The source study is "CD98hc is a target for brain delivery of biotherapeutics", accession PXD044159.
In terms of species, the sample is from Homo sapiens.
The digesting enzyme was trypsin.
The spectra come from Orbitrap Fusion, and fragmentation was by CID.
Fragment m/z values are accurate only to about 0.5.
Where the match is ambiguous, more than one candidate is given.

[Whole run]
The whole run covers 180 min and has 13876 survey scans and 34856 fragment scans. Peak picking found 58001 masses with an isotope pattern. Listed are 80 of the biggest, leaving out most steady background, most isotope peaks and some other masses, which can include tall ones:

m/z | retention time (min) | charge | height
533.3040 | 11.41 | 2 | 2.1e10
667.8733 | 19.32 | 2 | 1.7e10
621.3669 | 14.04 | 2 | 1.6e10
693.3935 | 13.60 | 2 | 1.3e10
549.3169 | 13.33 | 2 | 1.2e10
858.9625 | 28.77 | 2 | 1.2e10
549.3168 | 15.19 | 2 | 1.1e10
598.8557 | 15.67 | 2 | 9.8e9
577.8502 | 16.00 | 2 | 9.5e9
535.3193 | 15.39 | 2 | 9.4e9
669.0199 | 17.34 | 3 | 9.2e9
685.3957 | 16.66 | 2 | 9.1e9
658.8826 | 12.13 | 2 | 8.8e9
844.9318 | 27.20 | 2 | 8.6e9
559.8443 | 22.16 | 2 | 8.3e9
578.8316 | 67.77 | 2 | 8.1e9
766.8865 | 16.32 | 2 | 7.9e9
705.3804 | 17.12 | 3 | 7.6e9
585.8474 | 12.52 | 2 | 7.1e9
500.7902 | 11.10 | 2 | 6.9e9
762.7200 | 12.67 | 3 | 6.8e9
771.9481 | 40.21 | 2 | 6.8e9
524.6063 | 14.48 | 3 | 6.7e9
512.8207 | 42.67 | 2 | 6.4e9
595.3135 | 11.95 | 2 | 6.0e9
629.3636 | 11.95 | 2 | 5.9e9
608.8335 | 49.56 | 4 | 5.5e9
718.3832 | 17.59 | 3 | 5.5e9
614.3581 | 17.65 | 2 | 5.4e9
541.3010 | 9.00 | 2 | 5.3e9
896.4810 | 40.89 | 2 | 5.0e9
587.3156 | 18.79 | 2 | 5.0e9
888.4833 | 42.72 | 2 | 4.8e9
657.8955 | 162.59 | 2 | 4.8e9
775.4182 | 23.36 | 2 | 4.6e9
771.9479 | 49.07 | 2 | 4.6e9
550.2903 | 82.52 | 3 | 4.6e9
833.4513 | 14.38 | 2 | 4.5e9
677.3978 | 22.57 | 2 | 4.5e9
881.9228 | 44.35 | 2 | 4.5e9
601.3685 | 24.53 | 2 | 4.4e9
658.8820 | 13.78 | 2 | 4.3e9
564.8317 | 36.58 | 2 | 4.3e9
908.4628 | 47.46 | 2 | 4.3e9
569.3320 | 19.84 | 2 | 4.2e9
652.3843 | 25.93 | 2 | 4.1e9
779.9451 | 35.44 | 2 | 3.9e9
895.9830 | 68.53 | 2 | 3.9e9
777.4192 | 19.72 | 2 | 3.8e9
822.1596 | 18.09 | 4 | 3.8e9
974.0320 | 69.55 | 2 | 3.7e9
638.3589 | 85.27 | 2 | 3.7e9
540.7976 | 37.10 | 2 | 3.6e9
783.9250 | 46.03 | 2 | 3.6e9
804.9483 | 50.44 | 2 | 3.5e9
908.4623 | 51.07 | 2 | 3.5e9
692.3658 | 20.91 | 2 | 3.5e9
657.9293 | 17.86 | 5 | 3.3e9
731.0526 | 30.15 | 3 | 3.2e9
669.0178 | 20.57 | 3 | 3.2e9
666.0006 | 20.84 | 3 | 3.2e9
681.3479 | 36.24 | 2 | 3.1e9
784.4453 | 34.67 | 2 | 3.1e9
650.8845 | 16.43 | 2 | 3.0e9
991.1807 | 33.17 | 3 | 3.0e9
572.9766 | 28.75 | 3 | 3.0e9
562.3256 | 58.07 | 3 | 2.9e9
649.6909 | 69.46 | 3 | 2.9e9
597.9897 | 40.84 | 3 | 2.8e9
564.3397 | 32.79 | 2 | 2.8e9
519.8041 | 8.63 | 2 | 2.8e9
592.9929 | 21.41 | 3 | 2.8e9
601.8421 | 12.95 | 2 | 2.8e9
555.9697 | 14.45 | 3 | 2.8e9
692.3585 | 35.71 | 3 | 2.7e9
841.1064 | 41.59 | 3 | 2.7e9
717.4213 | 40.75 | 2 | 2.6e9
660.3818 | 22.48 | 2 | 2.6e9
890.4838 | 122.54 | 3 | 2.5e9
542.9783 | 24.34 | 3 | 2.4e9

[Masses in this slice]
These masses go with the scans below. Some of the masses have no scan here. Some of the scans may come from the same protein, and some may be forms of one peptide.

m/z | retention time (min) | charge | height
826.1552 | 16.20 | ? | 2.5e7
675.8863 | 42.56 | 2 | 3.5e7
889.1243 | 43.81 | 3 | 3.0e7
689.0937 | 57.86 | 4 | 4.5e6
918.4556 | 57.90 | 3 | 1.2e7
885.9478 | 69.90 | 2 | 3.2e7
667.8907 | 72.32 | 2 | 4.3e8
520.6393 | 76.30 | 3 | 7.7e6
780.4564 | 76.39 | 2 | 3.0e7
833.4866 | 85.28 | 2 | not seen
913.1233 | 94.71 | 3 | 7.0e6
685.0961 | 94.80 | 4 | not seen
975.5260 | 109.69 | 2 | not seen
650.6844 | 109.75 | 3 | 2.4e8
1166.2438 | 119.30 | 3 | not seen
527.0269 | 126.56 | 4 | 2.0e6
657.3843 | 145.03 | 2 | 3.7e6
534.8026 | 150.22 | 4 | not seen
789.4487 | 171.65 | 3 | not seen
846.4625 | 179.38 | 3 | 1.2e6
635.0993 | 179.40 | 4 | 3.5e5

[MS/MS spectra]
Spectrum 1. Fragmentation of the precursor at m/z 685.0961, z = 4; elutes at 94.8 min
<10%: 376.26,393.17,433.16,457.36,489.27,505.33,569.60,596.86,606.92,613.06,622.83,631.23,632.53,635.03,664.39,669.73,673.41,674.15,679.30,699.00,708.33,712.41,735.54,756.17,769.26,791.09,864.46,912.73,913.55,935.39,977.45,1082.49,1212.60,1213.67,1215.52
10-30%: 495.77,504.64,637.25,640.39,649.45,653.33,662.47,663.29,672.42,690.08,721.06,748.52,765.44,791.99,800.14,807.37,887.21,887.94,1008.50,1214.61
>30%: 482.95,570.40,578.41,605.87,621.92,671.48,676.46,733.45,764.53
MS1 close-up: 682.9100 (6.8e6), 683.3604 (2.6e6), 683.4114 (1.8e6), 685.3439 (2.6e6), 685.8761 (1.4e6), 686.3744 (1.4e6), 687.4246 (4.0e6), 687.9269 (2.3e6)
Assignments: {"y_1 +K[TMT6plex]": 376.26, "y_2 +G": 433.16, "y_4 +ND": 662.47, "y_6 +NH": 913.55, "y_6(2+)": 457.36, "y_8(2+) +NQ": 578.41, "y_9(2+) +S": 621.92, "y_10(2+) +V": 671.48, "y_11(2+) +V": 721.06, "y_12(2+) +S": 764.53, "y_13(2+) +A": 800.14, "b_5": 807.37, "b_6 +G": 864.46, "b_8 +SG": 1008.50, "b_9(2+) +M": 570.40, "b_10(2+) +A": 605.87, "b_11(2+) +S": 649.45, "b_12(2+) +V": 699.00, "b_13(2+) +V": 748.52, "b_14(2+) +S": 791.99, "y_13-18(2+)": 791.09, "b_11-18(2+)": 640.39, "b_12-18(2+)": 690.08}
Assignment: [TMT6plex]-VSYDLGSGMASVVSNQNHNDGK[TMT6plex]
Confidence: firm, 99%
Protein: Laminin subunit alpha-2 (LAMA2, P24043)

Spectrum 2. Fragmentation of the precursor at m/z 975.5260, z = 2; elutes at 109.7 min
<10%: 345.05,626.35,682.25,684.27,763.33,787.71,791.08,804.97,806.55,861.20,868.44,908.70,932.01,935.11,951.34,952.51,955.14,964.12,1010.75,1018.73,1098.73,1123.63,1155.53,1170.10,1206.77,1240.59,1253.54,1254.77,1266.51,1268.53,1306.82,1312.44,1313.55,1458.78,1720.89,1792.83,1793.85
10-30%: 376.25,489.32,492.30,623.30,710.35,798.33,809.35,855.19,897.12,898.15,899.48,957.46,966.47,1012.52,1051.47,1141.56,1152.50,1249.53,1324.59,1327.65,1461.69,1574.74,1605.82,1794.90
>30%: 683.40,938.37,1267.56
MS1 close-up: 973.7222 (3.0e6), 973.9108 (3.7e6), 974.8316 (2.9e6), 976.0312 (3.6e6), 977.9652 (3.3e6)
Assignments: {"y_1 +K[TMT6plex]": 376.25, "y_2 +I": 489.32, "y_3 +H": 626.35, "y_4 +G": 683.40, "y_5 +D": 798.33, "y_6 +T": 899.48, "y_7 +L": 1012.52, "y_8 +E": 1141.56, "y_9 +V": 1240.59, "y_10 +S": 1327.65, "y_11 +M": 1458.78, "y_12 +F": 1605.82, "b_1 +[TMT6plex]-D": 345.05, "b_2 +F": 492.30, "b_3 +M": 623.30, "b_4 +S": 710.35, "b_5 +V": 809.35, "b_6 +E": 938.37, "b_7 +L": 1051.47, "b_8 +T": 1152.50, "b_9 +D": 1267.56, "b_10 +G": 1324.59, "b_11 +H": 1461.69, "b_12 +I": 1574.74, "y_8-18": 1123.63, "b_9-18": 1249.53, "a_4": 682.25, "parent-18(2+)": 966.47, "y_4 13C": 684.27, "b_9 13C": 1268.53}
Assignment: [TMT6plex]-DFMSVELTDGHIK[TMT6plex]
Confidence: firm, 99%
Protein: Laminin subunit alpha-2 (LAMA2, P24043)

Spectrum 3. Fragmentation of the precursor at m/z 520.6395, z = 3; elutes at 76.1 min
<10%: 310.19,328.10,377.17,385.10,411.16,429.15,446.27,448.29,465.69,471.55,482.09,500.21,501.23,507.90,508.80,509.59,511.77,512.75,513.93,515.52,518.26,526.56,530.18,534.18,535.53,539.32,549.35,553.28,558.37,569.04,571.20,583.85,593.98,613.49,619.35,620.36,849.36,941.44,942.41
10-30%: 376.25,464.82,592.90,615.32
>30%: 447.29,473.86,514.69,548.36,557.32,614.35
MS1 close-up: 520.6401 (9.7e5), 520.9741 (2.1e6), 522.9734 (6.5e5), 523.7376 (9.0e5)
Assignments: {"y_1 +K[TMT6plex]": 376.25, "y_2 +A": 447.29, "y_3 +A": 518.26, "y_4 +T": 619.35, "y_4(2+)": 310.19, "y_6 +N[Deamidated]D": 849.36, "y_7(2+) +P": 473.86, "b_4": 614.35, "b_7 +PN[Deamidated]D": 941.44, "b_9(2+) +TA": 557.32, "b_10(2+) +A": 592.90, "y_2-18": 429.15, "y_3-18": 500.21, "y_7-18(2+)": 464.82, "b_8-18(2+)": 512.75, "b_9-18(2+)": 548.36, "b_10-18(2+)": 583.85, "parent-18(3+)": 514.69, "y_1 13C": 377.17, "y_2 13C": 448.29, "b_4 13C": 615.32, "y_4 13C": 620.36, "b_7 13C": 942.41}
Assignment: [TMT6plex]-LSAIPN[Deamidated]DTAAK[TMT6plex]
Confidence: good, 95%
Protein: Laminin subunit alpha-2 (LAMA2, P24043)

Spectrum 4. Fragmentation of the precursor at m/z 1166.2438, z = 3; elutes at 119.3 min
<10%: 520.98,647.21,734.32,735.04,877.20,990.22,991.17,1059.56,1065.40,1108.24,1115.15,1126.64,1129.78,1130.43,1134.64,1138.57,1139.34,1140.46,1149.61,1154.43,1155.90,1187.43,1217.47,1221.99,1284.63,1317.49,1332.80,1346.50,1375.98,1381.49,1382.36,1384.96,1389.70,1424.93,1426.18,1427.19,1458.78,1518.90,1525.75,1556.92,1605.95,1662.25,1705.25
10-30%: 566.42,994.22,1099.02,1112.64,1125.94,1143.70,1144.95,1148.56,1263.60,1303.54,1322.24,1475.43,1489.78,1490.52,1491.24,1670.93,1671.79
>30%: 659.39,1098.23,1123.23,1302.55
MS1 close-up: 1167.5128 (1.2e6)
Assignments: {"y_10(2+)": 566.42, "y_12 +GE": 1317.49, "y_12(2+)": 659.39, "y_18(2+)": 990.22, "y_20(2+) +SE": 1098.23, "y_21(2+) +D": 1155.90, "y_25(2+)": 1382.36, "y_27(2+) +VS": 1475.43, "y_28(2+) +T": 1525.75, "b_4": 647.21, "b_5 +S": 734.32, "b_9": 1187.43, "b_10 +D": 1302.55, "b_11 +S": 1389.70, "b_27(2+)": 1556.92, "b_10 13C": 1303.54}
Assignment: [TMT6plex]-GC[Carbamidomethyl]TVSPQVEDSEGTIQFDGEGYALVSRPIR
Confidence: good, 90%
Protein: Laminin subunit alpha-2 (LAMA2, P24043)

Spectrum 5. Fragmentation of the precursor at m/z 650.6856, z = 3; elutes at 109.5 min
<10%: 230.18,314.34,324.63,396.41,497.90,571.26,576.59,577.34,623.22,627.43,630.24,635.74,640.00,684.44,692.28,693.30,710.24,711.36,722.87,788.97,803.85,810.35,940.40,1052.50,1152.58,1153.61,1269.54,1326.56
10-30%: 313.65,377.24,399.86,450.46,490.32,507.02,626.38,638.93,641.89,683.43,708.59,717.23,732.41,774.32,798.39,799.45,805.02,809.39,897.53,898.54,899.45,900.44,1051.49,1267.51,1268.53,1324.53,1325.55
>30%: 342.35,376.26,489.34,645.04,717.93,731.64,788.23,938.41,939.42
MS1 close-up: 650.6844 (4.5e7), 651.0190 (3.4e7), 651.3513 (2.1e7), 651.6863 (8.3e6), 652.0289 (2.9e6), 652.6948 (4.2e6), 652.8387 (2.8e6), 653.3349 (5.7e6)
Same neutral mass as scan 2, at another charge and at about the same time. Shared peaks include scan 2's b_8, b_9, b_10, y_1, y_2, y_3, y_4 and y_5.
Assignments: {"y_1 +K[TMT6plex]": 376.26, "y_2 +I": 489.34, "y_3 +H": 626.38, "y_3(2+)": 313.65, "y_4 +G": 683.43, "y_4(2+)": 342.35, "y_5 +D": 798.39, "y_5(2+)": 399.86, "y_6(2+) +T": 450.46, "y_7(2+) +L": 507.02, "y_8(2+) +E": 571.26, "b_3 +[TMT6plex]-DFM": 623.22, "b_4 +S": 710.24, "b_5 +V": 809.39, "b_6 +E": 938.41, "b_7 +L": 1051.49, "b_8 +T": 1152.58, "b_9 +D": 1267.51, "b_10 +G": 1324.53, "b_11(2+) +H": 731.64, "b_12(2+) +I": 788.23, "y_7-18(2+)": 497.90, "b_4-18": 692.28, "parent-18(3+)": 645.04, "y_1 13C": 377.24, "y_2 13C": 490.32, "y_3 13C": 627.43, "y_4 13C": 684.44, "y_5 13C": 799.45, "b_5 13C": 810.35, "b_7 13C": 1052.50, "b_8 13C": 1153.61}
Assignment: [TMT6plex]-DFMSVELTDGHIK[TMT6plex]
Confidence: firm, 99%
Protein: Laminin subunit alpha-2 (LAMA2, P24043)

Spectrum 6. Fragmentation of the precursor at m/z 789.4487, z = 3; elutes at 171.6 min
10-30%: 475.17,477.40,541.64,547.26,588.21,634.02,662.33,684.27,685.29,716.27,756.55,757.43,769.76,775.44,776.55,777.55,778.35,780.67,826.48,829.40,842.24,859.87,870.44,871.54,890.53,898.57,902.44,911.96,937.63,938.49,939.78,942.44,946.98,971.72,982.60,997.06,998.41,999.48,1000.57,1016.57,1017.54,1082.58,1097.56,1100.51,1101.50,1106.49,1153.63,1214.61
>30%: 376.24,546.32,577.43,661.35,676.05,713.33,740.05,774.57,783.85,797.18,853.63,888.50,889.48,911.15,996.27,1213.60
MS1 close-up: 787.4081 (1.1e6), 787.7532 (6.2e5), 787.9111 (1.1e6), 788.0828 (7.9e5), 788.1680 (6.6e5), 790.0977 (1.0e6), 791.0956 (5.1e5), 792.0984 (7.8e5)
Assignments: {"y_1 +K[TMT6plex]": 376.24, "y_3 +GL": 546.32, "y_4 +D": 661.35, "y_5 +L": 774.57, "y_6 +N": 888.50, "y_7 +Q": 1016.57, "y_8 +H": 1153.63, "y_8(2+)": 577.43, "y_9(2+) +L": 634.02, "b_5": 757.43, "b_8 +ITE": 1100.51, "b_9 +L": 1213.60, "b_10(2+) +H": 676.05, "b_11(2+) +Q": 740.05, "b_12(2+) +N": 797.18, "b_13(2+) +L": 853.63, "b_14(2+) +D": 911.15, "b_15(2+) +G": 939.78, "b_16(2+) +L": 996.27, "y_7-17": 999.48, "b_8-18": 1082.58, "y_3 13C": 547.26, "y_5 13C": 775.44, "y_7-17 13C": 1000.57, "y_7 13C": 1017.54, "b_8 13C": 1101.50, "b_9 13C": 1214.61}
Assignment: [TMT6plex]-DVLAQ[Deamidated]ITELHQNLDGLK[TMT6plex]
Confidence: good, 90%
Protein: Laminin subunit alpha-2 (LAMA2, P24043)

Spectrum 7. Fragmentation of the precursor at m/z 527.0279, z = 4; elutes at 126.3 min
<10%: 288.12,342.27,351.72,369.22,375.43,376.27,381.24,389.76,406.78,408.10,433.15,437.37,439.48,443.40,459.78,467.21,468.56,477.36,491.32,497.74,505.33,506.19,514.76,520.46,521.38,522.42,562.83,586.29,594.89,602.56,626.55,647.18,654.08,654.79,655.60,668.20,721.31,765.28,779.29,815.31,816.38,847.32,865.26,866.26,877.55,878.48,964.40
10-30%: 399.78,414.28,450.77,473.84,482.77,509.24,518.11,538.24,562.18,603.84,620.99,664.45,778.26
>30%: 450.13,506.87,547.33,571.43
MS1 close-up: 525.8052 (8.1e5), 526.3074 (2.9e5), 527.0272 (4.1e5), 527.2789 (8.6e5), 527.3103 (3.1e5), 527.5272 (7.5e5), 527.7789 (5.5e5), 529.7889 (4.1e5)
Compared with scan 2, this peptide measures about 155.05 Da heavier. Recurring here: that scan's y_1. Moved by the same mass: that scan's b_2 to 647.18 (b_5 here), b_3 to 778.26 (b_6 here), b_5 to 964.40 (b_8 here).
Assignments: {"y_1 +K[TMT6plex]": 376.27, "y_4(2+) +GHI": 342.27, "y_5(2+) +D": 399.78, "y_6(2+) +T": 450.13, "y_7(2+) +L": 506.87, "y_8(2+) +E": 571.43, "y_9(2+) +V": 620.99, "y_9(3+)": 414.28, "y_10(2+) +S": 664.45, "y_10(3+)": 443.40, "b_5": 647.18, "b_6 +M": 778.26, "b_8 +SV": 964.40, "b_8(2+)": 482.77, "b_9(2+) +E": 547.33, "b_10(2+) +L": 603.84, "b_7-18": 847.32, "b_8-18(2+)": 473.84, "b_9-18(2+)": 538.24, "b_6 13C": 779.29}
Assignment: DLRDFMSVELTDGHIK[TMT6plex]
Confidence: firm, 99%
Protein: Laminin subunit alpha-2 (LAMA2, P24043)

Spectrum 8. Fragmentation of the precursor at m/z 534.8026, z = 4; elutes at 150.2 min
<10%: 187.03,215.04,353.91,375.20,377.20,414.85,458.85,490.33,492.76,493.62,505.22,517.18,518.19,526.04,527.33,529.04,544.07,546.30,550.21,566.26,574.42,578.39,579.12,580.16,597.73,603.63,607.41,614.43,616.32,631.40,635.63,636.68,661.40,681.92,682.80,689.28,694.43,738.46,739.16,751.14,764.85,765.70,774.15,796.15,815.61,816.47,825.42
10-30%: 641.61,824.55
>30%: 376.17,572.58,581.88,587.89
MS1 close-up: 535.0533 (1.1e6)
Relative to scan 6, this peptide measures about 230.14 Da lighter. Shared peaks include that scan's y_1, y_3 and y_4. Shifted by that mass, divided by the ion's charge: scan 6's b_12(2+) to 681.92, b_13(2+) to 738.46, b_15(2+) to 824.55.
Assignments: {"y_1 +K[TMT6plex]": 376.17, "y_3 +GL": 546.30, "y_4 +D": 661.40, "y_15(3+)": 641.61, "b_2 +DV": 215.04, "b_12(2+)": 681.92, "b_13(2+) +L": 738.46, "b_15(2+) +DG": 824.55, "y_15-18(3+)": 635.63, "y_1 13C": 377.20}
Assignment: DVLAQITELHQNLDGLK[TMT6plex]
Confidence: firm, 99%
Protein: Laminin subunit alpha-2 (LAMA2, P24043)

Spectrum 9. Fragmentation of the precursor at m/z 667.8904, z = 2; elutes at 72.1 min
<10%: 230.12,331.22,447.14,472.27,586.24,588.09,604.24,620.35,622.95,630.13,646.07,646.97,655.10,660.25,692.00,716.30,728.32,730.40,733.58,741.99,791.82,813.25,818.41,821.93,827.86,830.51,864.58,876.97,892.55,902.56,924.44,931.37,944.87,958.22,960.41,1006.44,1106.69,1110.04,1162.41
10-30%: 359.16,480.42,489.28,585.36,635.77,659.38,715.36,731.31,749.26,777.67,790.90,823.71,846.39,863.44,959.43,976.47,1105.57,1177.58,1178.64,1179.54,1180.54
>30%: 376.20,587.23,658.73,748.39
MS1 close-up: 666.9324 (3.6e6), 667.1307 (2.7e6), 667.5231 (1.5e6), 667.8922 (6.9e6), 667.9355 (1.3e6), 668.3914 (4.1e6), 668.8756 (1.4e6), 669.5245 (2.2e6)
Assignments: {"y_1 +K[TMT6plex]": 376.20, "y_2 +I": 489.28, "y_3 +M": 620.35, "y_4 +Q": 748.39, "y_5 +D": 863.44, "y_6 +I": 976.47, "b_1 +[TMT6plex]-E": 359.16, "b_2 +I": 472.27, "b_3 +D": 587.23, "b_4 +Q": 715.36, "b_5 +M": 846.39, "b_6 +I": 959.43, "y_4-18": 730.40, "y_4-17": 731.31, "a_1": 331.22, "a_5": 818.41, "parent-18(2+)": 658.73, "b_3 13C": 588.09, "b_4 13C": 716.30, "y_4 13C": 749.26, "y_5 13C": 864.58, "b_6 13C": 960.41}
Assignment: [TMT6plex]-EIDQMIK[TMT6plex]
Confidence: firm, 99%
Protein: Laminin subunit alpha-2 (LAMA2, P24043)

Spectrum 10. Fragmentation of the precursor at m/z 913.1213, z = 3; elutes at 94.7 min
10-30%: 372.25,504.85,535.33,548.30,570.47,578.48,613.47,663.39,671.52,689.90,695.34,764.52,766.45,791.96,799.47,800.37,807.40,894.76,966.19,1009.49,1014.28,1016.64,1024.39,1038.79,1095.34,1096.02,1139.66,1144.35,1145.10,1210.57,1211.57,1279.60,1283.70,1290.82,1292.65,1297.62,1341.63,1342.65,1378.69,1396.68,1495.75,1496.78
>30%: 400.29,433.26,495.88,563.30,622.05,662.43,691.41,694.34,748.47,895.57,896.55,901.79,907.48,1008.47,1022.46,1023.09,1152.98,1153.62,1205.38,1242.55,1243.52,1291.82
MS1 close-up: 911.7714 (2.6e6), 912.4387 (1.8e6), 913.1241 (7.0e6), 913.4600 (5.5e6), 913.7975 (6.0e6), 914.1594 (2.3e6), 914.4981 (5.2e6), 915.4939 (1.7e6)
The same neutral mass as scan 1, in a different charge state and at about the same time. Recurring here: that scan's b_13(2+), b_14(2+), y_2, y_4, y_8(2+), y_9(2+), y_10(2+) and y_12(2+).
Assignments: {"y_2 +GK[TMT6plex]": 433.26, "y_3 +D": 548.30, "y_4 +N": 662.43, "y_5 +H": 799.47, "y_5(2+)": 400.29, "y_8(2+) +NQN": 578.48, "y_9 +S": 1242.55, "y_9(2+)": 622.05, "y_10 +V": 1341.63, "y_10(2+)": 671.52, "y_12(2+) +SV": 764.52, "y_17(2+)": 966.19, "y_18(2+) +L": 1022.46, "y_21(2+) +SYD": 1205.38, "b_4": 694.34, "b_5 +L": 807.40, "b_8 +GSG": 1008.47, "b_9 +M": 1139.66, "b_10 +A": 1210.57, "b_11 +S": 1297.62, "b_12 +V": 1396.68, "b_13 +V": 1495.75, "b_13(2+)": 748.47, "b_14(2+) +S": 791.96, "b_18(2+)": 1038.79, "b_19(2+) +N": 1096.02, "b_20(2+) +D": 1152.98, "b_11-18": 1279.60, "b_12-18": 1378.69, "b_12-18(2+)": 689.90, "parent-18(3+)": 907.48, "y_4 13C": 663.39, "b_4 13C": 695.34, "y_5 13C": 800.37, "b_8 13C": 1009.49, "b_10 13C": 1211.57, "y_9 13C": 1243.52, "y_10 13C": 1342.65, "b_13 13C": 1496.78}
Assignment: [TMT6plex]-VSYDLGSGMASVVSNQNHNDGK[TMT6plex]
Confidence: firm, 99%
Protein: Laminin subunit alpha-2 (LAMA2, P24043)

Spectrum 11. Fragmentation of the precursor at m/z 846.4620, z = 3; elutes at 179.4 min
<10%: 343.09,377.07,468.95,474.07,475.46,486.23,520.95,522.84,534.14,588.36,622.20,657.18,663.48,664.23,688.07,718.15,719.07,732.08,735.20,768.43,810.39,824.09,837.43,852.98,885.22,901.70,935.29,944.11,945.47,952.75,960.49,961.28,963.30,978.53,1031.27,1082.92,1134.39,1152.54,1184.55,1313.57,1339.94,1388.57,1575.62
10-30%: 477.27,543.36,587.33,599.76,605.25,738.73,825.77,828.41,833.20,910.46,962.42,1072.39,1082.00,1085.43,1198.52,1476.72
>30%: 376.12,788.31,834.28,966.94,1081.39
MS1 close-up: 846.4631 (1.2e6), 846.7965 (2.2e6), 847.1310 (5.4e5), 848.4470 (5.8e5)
Assignments: {"y_1 +K[TMT6plex]": 376.12, "y_2 +T": 477.27, "y_3 +Q": 605.25, "y_6 +EDI": 962.42, "b_1 +[TMT6plex]-L": 343.09, "b_6": 885.22, "b_8 +SI": 1085.43, "b_8(2+)": 543.36, "b_9 +I": 1198.52, "b_9(2+)": 599.76, "b_10 +D": 1313.57, "b_10(2+)": 657.18, "b_11 +Y": 1476.72, "b_11(2+)": 738.73, "b_12 +V": 1575.62, "b_12(2+)": 788.31, "b_13(2+) +E": 852.98, "b_14(2+) +D": 910.46, "b_15(2+) +I": 966.94, "b_16(2+) +Q": 1031.27, "b_17(2+) +T": 1081.39, "y_3-18": 587.33, "y_6-17": 945.47, "b_17-18(2+)": 1072.39, "y_1 13C": 377.07, "y_3-18 13C": 588.36, "y_6 13C": 963.30}
Assignment: [TMT6plex]-LADEINSIIDYVEDIQTK[TMT6plex]
Confidence: firm, 99%
Protein: Laminin subunit alpha-2 (LAMA2, P24043)

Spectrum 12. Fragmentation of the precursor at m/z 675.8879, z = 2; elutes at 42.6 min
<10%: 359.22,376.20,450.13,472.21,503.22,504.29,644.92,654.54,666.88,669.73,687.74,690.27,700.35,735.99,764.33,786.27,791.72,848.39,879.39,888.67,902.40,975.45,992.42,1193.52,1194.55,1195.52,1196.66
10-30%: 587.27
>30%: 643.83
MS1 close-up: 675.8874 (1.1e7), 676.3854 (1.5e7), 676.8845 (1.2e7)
Compared with scan 9, the neutral mass is about 15.99 Da heavier. The peaks in common include that scan's b_3 and y_1. Moved by the same mass: scan 9's y_4 to 764.33.
Assignments: {"y_1 +K[TMT6plex]": 376.20, "y_4 +QM[Oxidation]I": 764.33, "b_3 +[TMT6plex]-EID": 587.27, "parent-18(2+)": 666.88}
Assignment: [TMT6plex]-EIDQM[Oxidation]IK[TMT6plex]
Confidence: firm, 98%
Protein: Laminin subunit alpha-2 (LAMA2, P24043)

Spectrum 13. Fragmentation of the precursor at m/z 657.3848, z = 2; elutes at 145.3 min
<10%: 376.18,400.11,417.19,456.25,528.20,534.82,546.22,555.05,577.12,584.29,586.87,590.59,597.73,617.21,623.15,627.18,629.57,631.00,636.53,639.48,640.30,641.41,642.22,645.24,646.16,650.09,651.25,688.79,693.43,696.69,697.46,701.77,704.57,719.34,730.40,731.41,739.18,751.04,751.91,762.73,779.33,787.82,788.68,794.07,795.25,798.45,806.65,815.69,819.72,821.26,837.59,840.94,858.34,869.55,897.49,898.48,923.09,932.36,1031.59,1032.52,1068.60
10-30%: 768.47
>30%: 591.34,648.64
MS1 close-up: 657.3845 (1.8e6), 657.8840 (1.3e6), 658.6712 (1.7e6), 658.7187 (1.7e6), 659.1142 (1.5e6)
Assignments: {"y_4": 417.19, "y_5 +E": 546.22, "y_6 +A": 617.21, "y_7 +L": 730.40, "y_8 +Q": 858.34, "b_2 +[TMT6plex]-LI": 456.25, "b_3 +Q": 584.29, "b_4 +L": 697.46, "b_5 +A": 768.47, "b_6 +E": 897.49, "b_8 +GN": 1068.60, "y_4-17": 400.11, "a_6": 869.55, "parent-18(2+)": 648.64, "b_6 13C": 898.48}
Assignment: [TMT6plex]-LIQLAEGNLN
Confidence: firm, 99%
Protein: Laminin subunit alpha-2 (LAMA2, P24043)

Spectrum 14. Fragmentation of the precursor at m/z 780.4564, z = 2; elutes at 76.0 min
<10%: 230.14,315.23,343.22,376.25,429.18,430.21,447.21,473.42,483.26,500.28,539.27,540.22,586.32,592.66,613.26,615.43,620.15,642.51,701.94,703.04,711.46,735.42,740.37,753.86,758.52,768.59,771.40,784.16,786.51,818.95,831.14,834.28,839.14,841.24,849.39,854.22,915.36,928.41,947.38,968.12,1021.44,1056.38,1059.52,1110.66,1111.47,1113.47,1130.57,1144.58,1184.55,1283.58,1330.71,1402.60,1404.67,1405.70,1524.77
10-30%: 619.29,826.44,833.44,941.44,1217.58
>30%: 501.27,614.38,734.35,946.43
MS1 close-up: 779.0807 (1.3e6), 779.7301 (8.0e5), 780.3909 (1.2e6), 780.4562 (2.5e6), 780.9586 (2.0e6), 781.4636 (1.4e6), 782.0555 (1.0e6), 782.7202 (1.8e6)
Same neutral mass as scan 3, at another charge and at about the same time. Shared peaks include that scan's b_4, b_7, y_1, y_2, y_4 and y_6.
Assignments: {"y_1 +K[TMT6plex]": 376.25, "y_2 +A": 447.21, "y_4 +TA": 619.29, "y_5 +D": 734.35, "y_6 +N[Deamidated]": 849.39, "y_7 +P": 946.43, "y_8 +I": 1059.52, "y_9 +A": 1130.57, "y_10 +S": 1217.58, "b_1 +[TMT6plex]-L": 343.22, "b_3 +SA": 501.27, "b_4 +I": 614.38, "b_5 +P": 711.46, "b_6 +N[Deamidated]": 826.44, "b_7 +D": 941.44, "b_10 +TAA": 1184.55, "y_2-18": 429.18, "y_3-18": 500.28, "y_7-18": 928.41, "b_3-18": 483.26, "a_1": 315.23, "a_4": 586.32, "parent-18(2+)": 771.40, "b_4 13C": 615.43, "y_4 13C": 620.15, "y_5 13C": 735.42, "y_7 13C": 947.38}
Assignment: [TMT6plex]-LSAIPN[Deamidated]DTAAK[TMT6plex]
Confidence: firm, 99%
Protein: Laminin subunit alpha-2 (LAMA2, P24043)

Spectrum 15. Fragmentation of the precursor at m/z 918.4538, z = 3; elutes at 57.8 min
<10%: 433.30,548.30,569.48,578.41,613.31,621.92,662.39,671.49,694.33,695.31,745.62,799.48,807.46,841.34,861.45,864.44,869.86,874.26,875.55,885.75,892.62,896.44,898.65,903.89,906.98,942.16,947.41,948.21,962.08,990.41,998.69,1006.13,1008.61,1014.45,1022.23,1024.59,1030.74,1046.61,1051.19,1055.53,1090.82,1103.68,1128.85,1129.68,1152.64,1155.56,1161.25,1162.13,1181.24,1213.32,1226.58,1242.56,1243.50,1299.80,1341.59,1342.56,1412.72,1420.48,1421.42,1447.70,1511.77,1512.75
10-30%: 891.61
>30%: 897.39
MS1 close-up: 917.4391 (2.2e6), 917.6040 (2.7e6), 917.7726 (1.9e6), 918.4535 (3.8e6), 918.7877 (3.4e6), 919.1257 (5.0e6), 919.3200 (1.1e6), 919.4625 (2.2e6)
Against scan 1, the neutral mass is about 15.98 Da heavier. The peaks in common include scan 1's b_5, b_6, y_2, y_4, y_9(2+) and y_10(2+).
Assignments: {"y_2 +GK[TMT6plex]": 433.30, "y_4 +ND": 662.39, "y_5 +H": 799.48, "y_9": 1242.56, "y_9(2+)": 621.92, "y_10 +V": 1341.59, "y_10(2+)": 671.49, "y_18(2+)": 1030.74, "b_4": 694.33, "b_5 +L": 807.46, "b_6 +G": 864.44, "b_12": 1412.72, "b_13 +V": 1511.77, "b_20(2+)": 1161.25, "y_6-17": 896.44, "y_7-17": 1024.59, "b_4 13C": 695.31, "y_9 13C": 1243.50, "y_10 13C": 1342.56, "b_13 13C": 1512.75}
Assignment: [TMT6plex]-VSYDLGSGM[Oxidation]ASVVSNQNHNDGK[TMT6plex]
Confidence: firm, 99%
Protein: Laminin subunit alpha-2 (LAMA2, P24043)

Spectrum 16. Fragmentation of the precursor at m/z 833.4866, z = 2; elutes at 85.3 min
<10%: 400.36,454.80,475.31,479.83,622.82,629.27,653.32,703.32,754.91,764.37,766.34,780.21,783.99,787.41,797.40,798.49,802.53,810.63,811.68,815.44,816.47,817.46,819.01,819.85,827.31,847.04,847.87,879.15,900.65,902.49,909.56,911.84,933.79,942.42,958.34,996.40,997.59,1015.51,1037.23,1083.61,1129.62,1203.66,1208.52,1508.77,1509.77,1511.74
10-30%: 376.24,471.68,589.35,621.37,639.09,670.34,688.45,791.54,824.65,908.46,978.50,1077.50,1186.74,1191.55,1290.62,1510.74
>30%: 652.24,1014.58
Assignments: {"y_1 +K[TMT6plex]": 376.24, "y_2 +V": 475.31, "y_3 +N": 589.35, "y_4 +V": 688.45, "y_5 +V": 787.41, "y_6 +I": 900.65, "y_7 +N": 1014.58, "y_8 +N[Deamidated]": 1129.62, "b_4": 652.24, "b_5 +N": 766.34, "b_7 +IV": 978.50, "b_8 +V": 1077.50, "b_9 +N": 1191.55, "b_10 +V": 1290.62, "y_4-18": 670.34, "parent-18(2+)": 824.65, "b_4 13C": 653.32, "y_7 13C": 1015.51}
Assignment: [TMT6plex]-GSYN[Deamidated]NIVVNVK[TMT6plex]
Confidence: good, 95%
Protein: Laminin subunit alpha-2 (LAMA2, P24043)

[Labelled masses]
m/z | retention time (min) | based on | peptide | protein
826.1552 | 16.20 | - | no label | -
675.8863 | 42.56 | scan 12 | [TMT6plex]-EIDQM[Oxidation]IK[TMT6plex] | LAMA2
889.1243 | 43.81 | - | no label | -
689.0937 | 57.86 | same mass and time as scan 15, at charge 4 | [TMT6plex]-VSYDLGSGM[Oxidation]ASVVSNQNHNDGK[TMT6plex] | LAMA2
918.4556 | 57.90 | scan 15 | [TMT6plex]-VSYDLGSGM[Oxidation]ASVVSNQNHNDGK[TMT6plex] | LAMA2
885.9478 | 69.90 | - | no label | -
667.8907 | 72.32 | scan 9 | [TMT6plex]-EIDQMIK[TMT6plex] | LAMA2
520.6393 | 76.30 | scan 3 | [TMT6plex]-LSAIPN[Deamidated]DTAAK[TMT6plex] | LAMA2
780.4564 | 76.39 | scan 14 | [TMT6plex]-LSAIPN[Deamidated]DTAAK[TMT6plex] | LAMA2
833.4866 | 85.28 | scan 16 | [TMT6plex]-GSYN[Deamidated]NIVVNVK[TMT6plex] | LAMA2
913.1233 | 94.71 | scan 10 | [TMT6plex]-VSYDLGSGMASVVSNQNHNDGK[TMT6plex] | LAMA2
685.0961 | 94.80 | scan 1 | [TMT6plex]-VSYDLGSGMASVVSNQNHNDGK[TMT6plex] | LAMA2
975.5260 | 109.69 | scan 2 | [TMT6plex]-DFMSVELTDGHIK[TMT6plex] | LAMA2
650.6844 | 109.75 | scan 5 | [TMT6plex]-DFMSVELTDGHIK[TMT6plex] | LAMA2
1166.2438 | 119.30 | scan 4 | [TMT6plex]-GC[Carbamidomethyl]TVSPQVEDSEGTIQFDGEGYALVSRPIR | LAMA2
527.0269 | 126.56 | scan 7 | DLRDFMSVELTDGHIK[TMT6plex] | LAMA2
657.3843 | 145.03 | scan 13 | [TMT6plex]-LIQLAEGNLN | LAMA2
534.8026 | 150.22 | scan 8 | DVLAQITELHQNLDGLK[TMT6plex] | LAMA2
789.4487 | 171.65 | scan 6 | [TMT6plex]-DVLAQ[Deamidated]ITELHQNLDGLK[TMT6plex] | LAMA2
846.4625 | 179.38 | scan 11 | [TMT6plex]-LADEINSIIDYVEDIQTK[TMT6plex] | LAMA2
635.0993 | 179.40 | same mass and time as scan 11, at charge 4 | [TMT6plex]-LADEINSIIDYVEDIQTK[TMT6plex] | LAMA2

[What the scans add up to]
- Scans 1, 2, 3, 4, 5, 6, 7, 8, 9, 10, 11, 12, 13, 14, 15 and 16: 10 peptides of Laminin subunit alpha-2 (LAMA2, P24043). These scans cover residues 1632-1641, 1720-1726, 1845-1862, 2023-2033, 2050-2066, 2165-2175, 2327-2356 and 2384-2421 of its 3122 residues.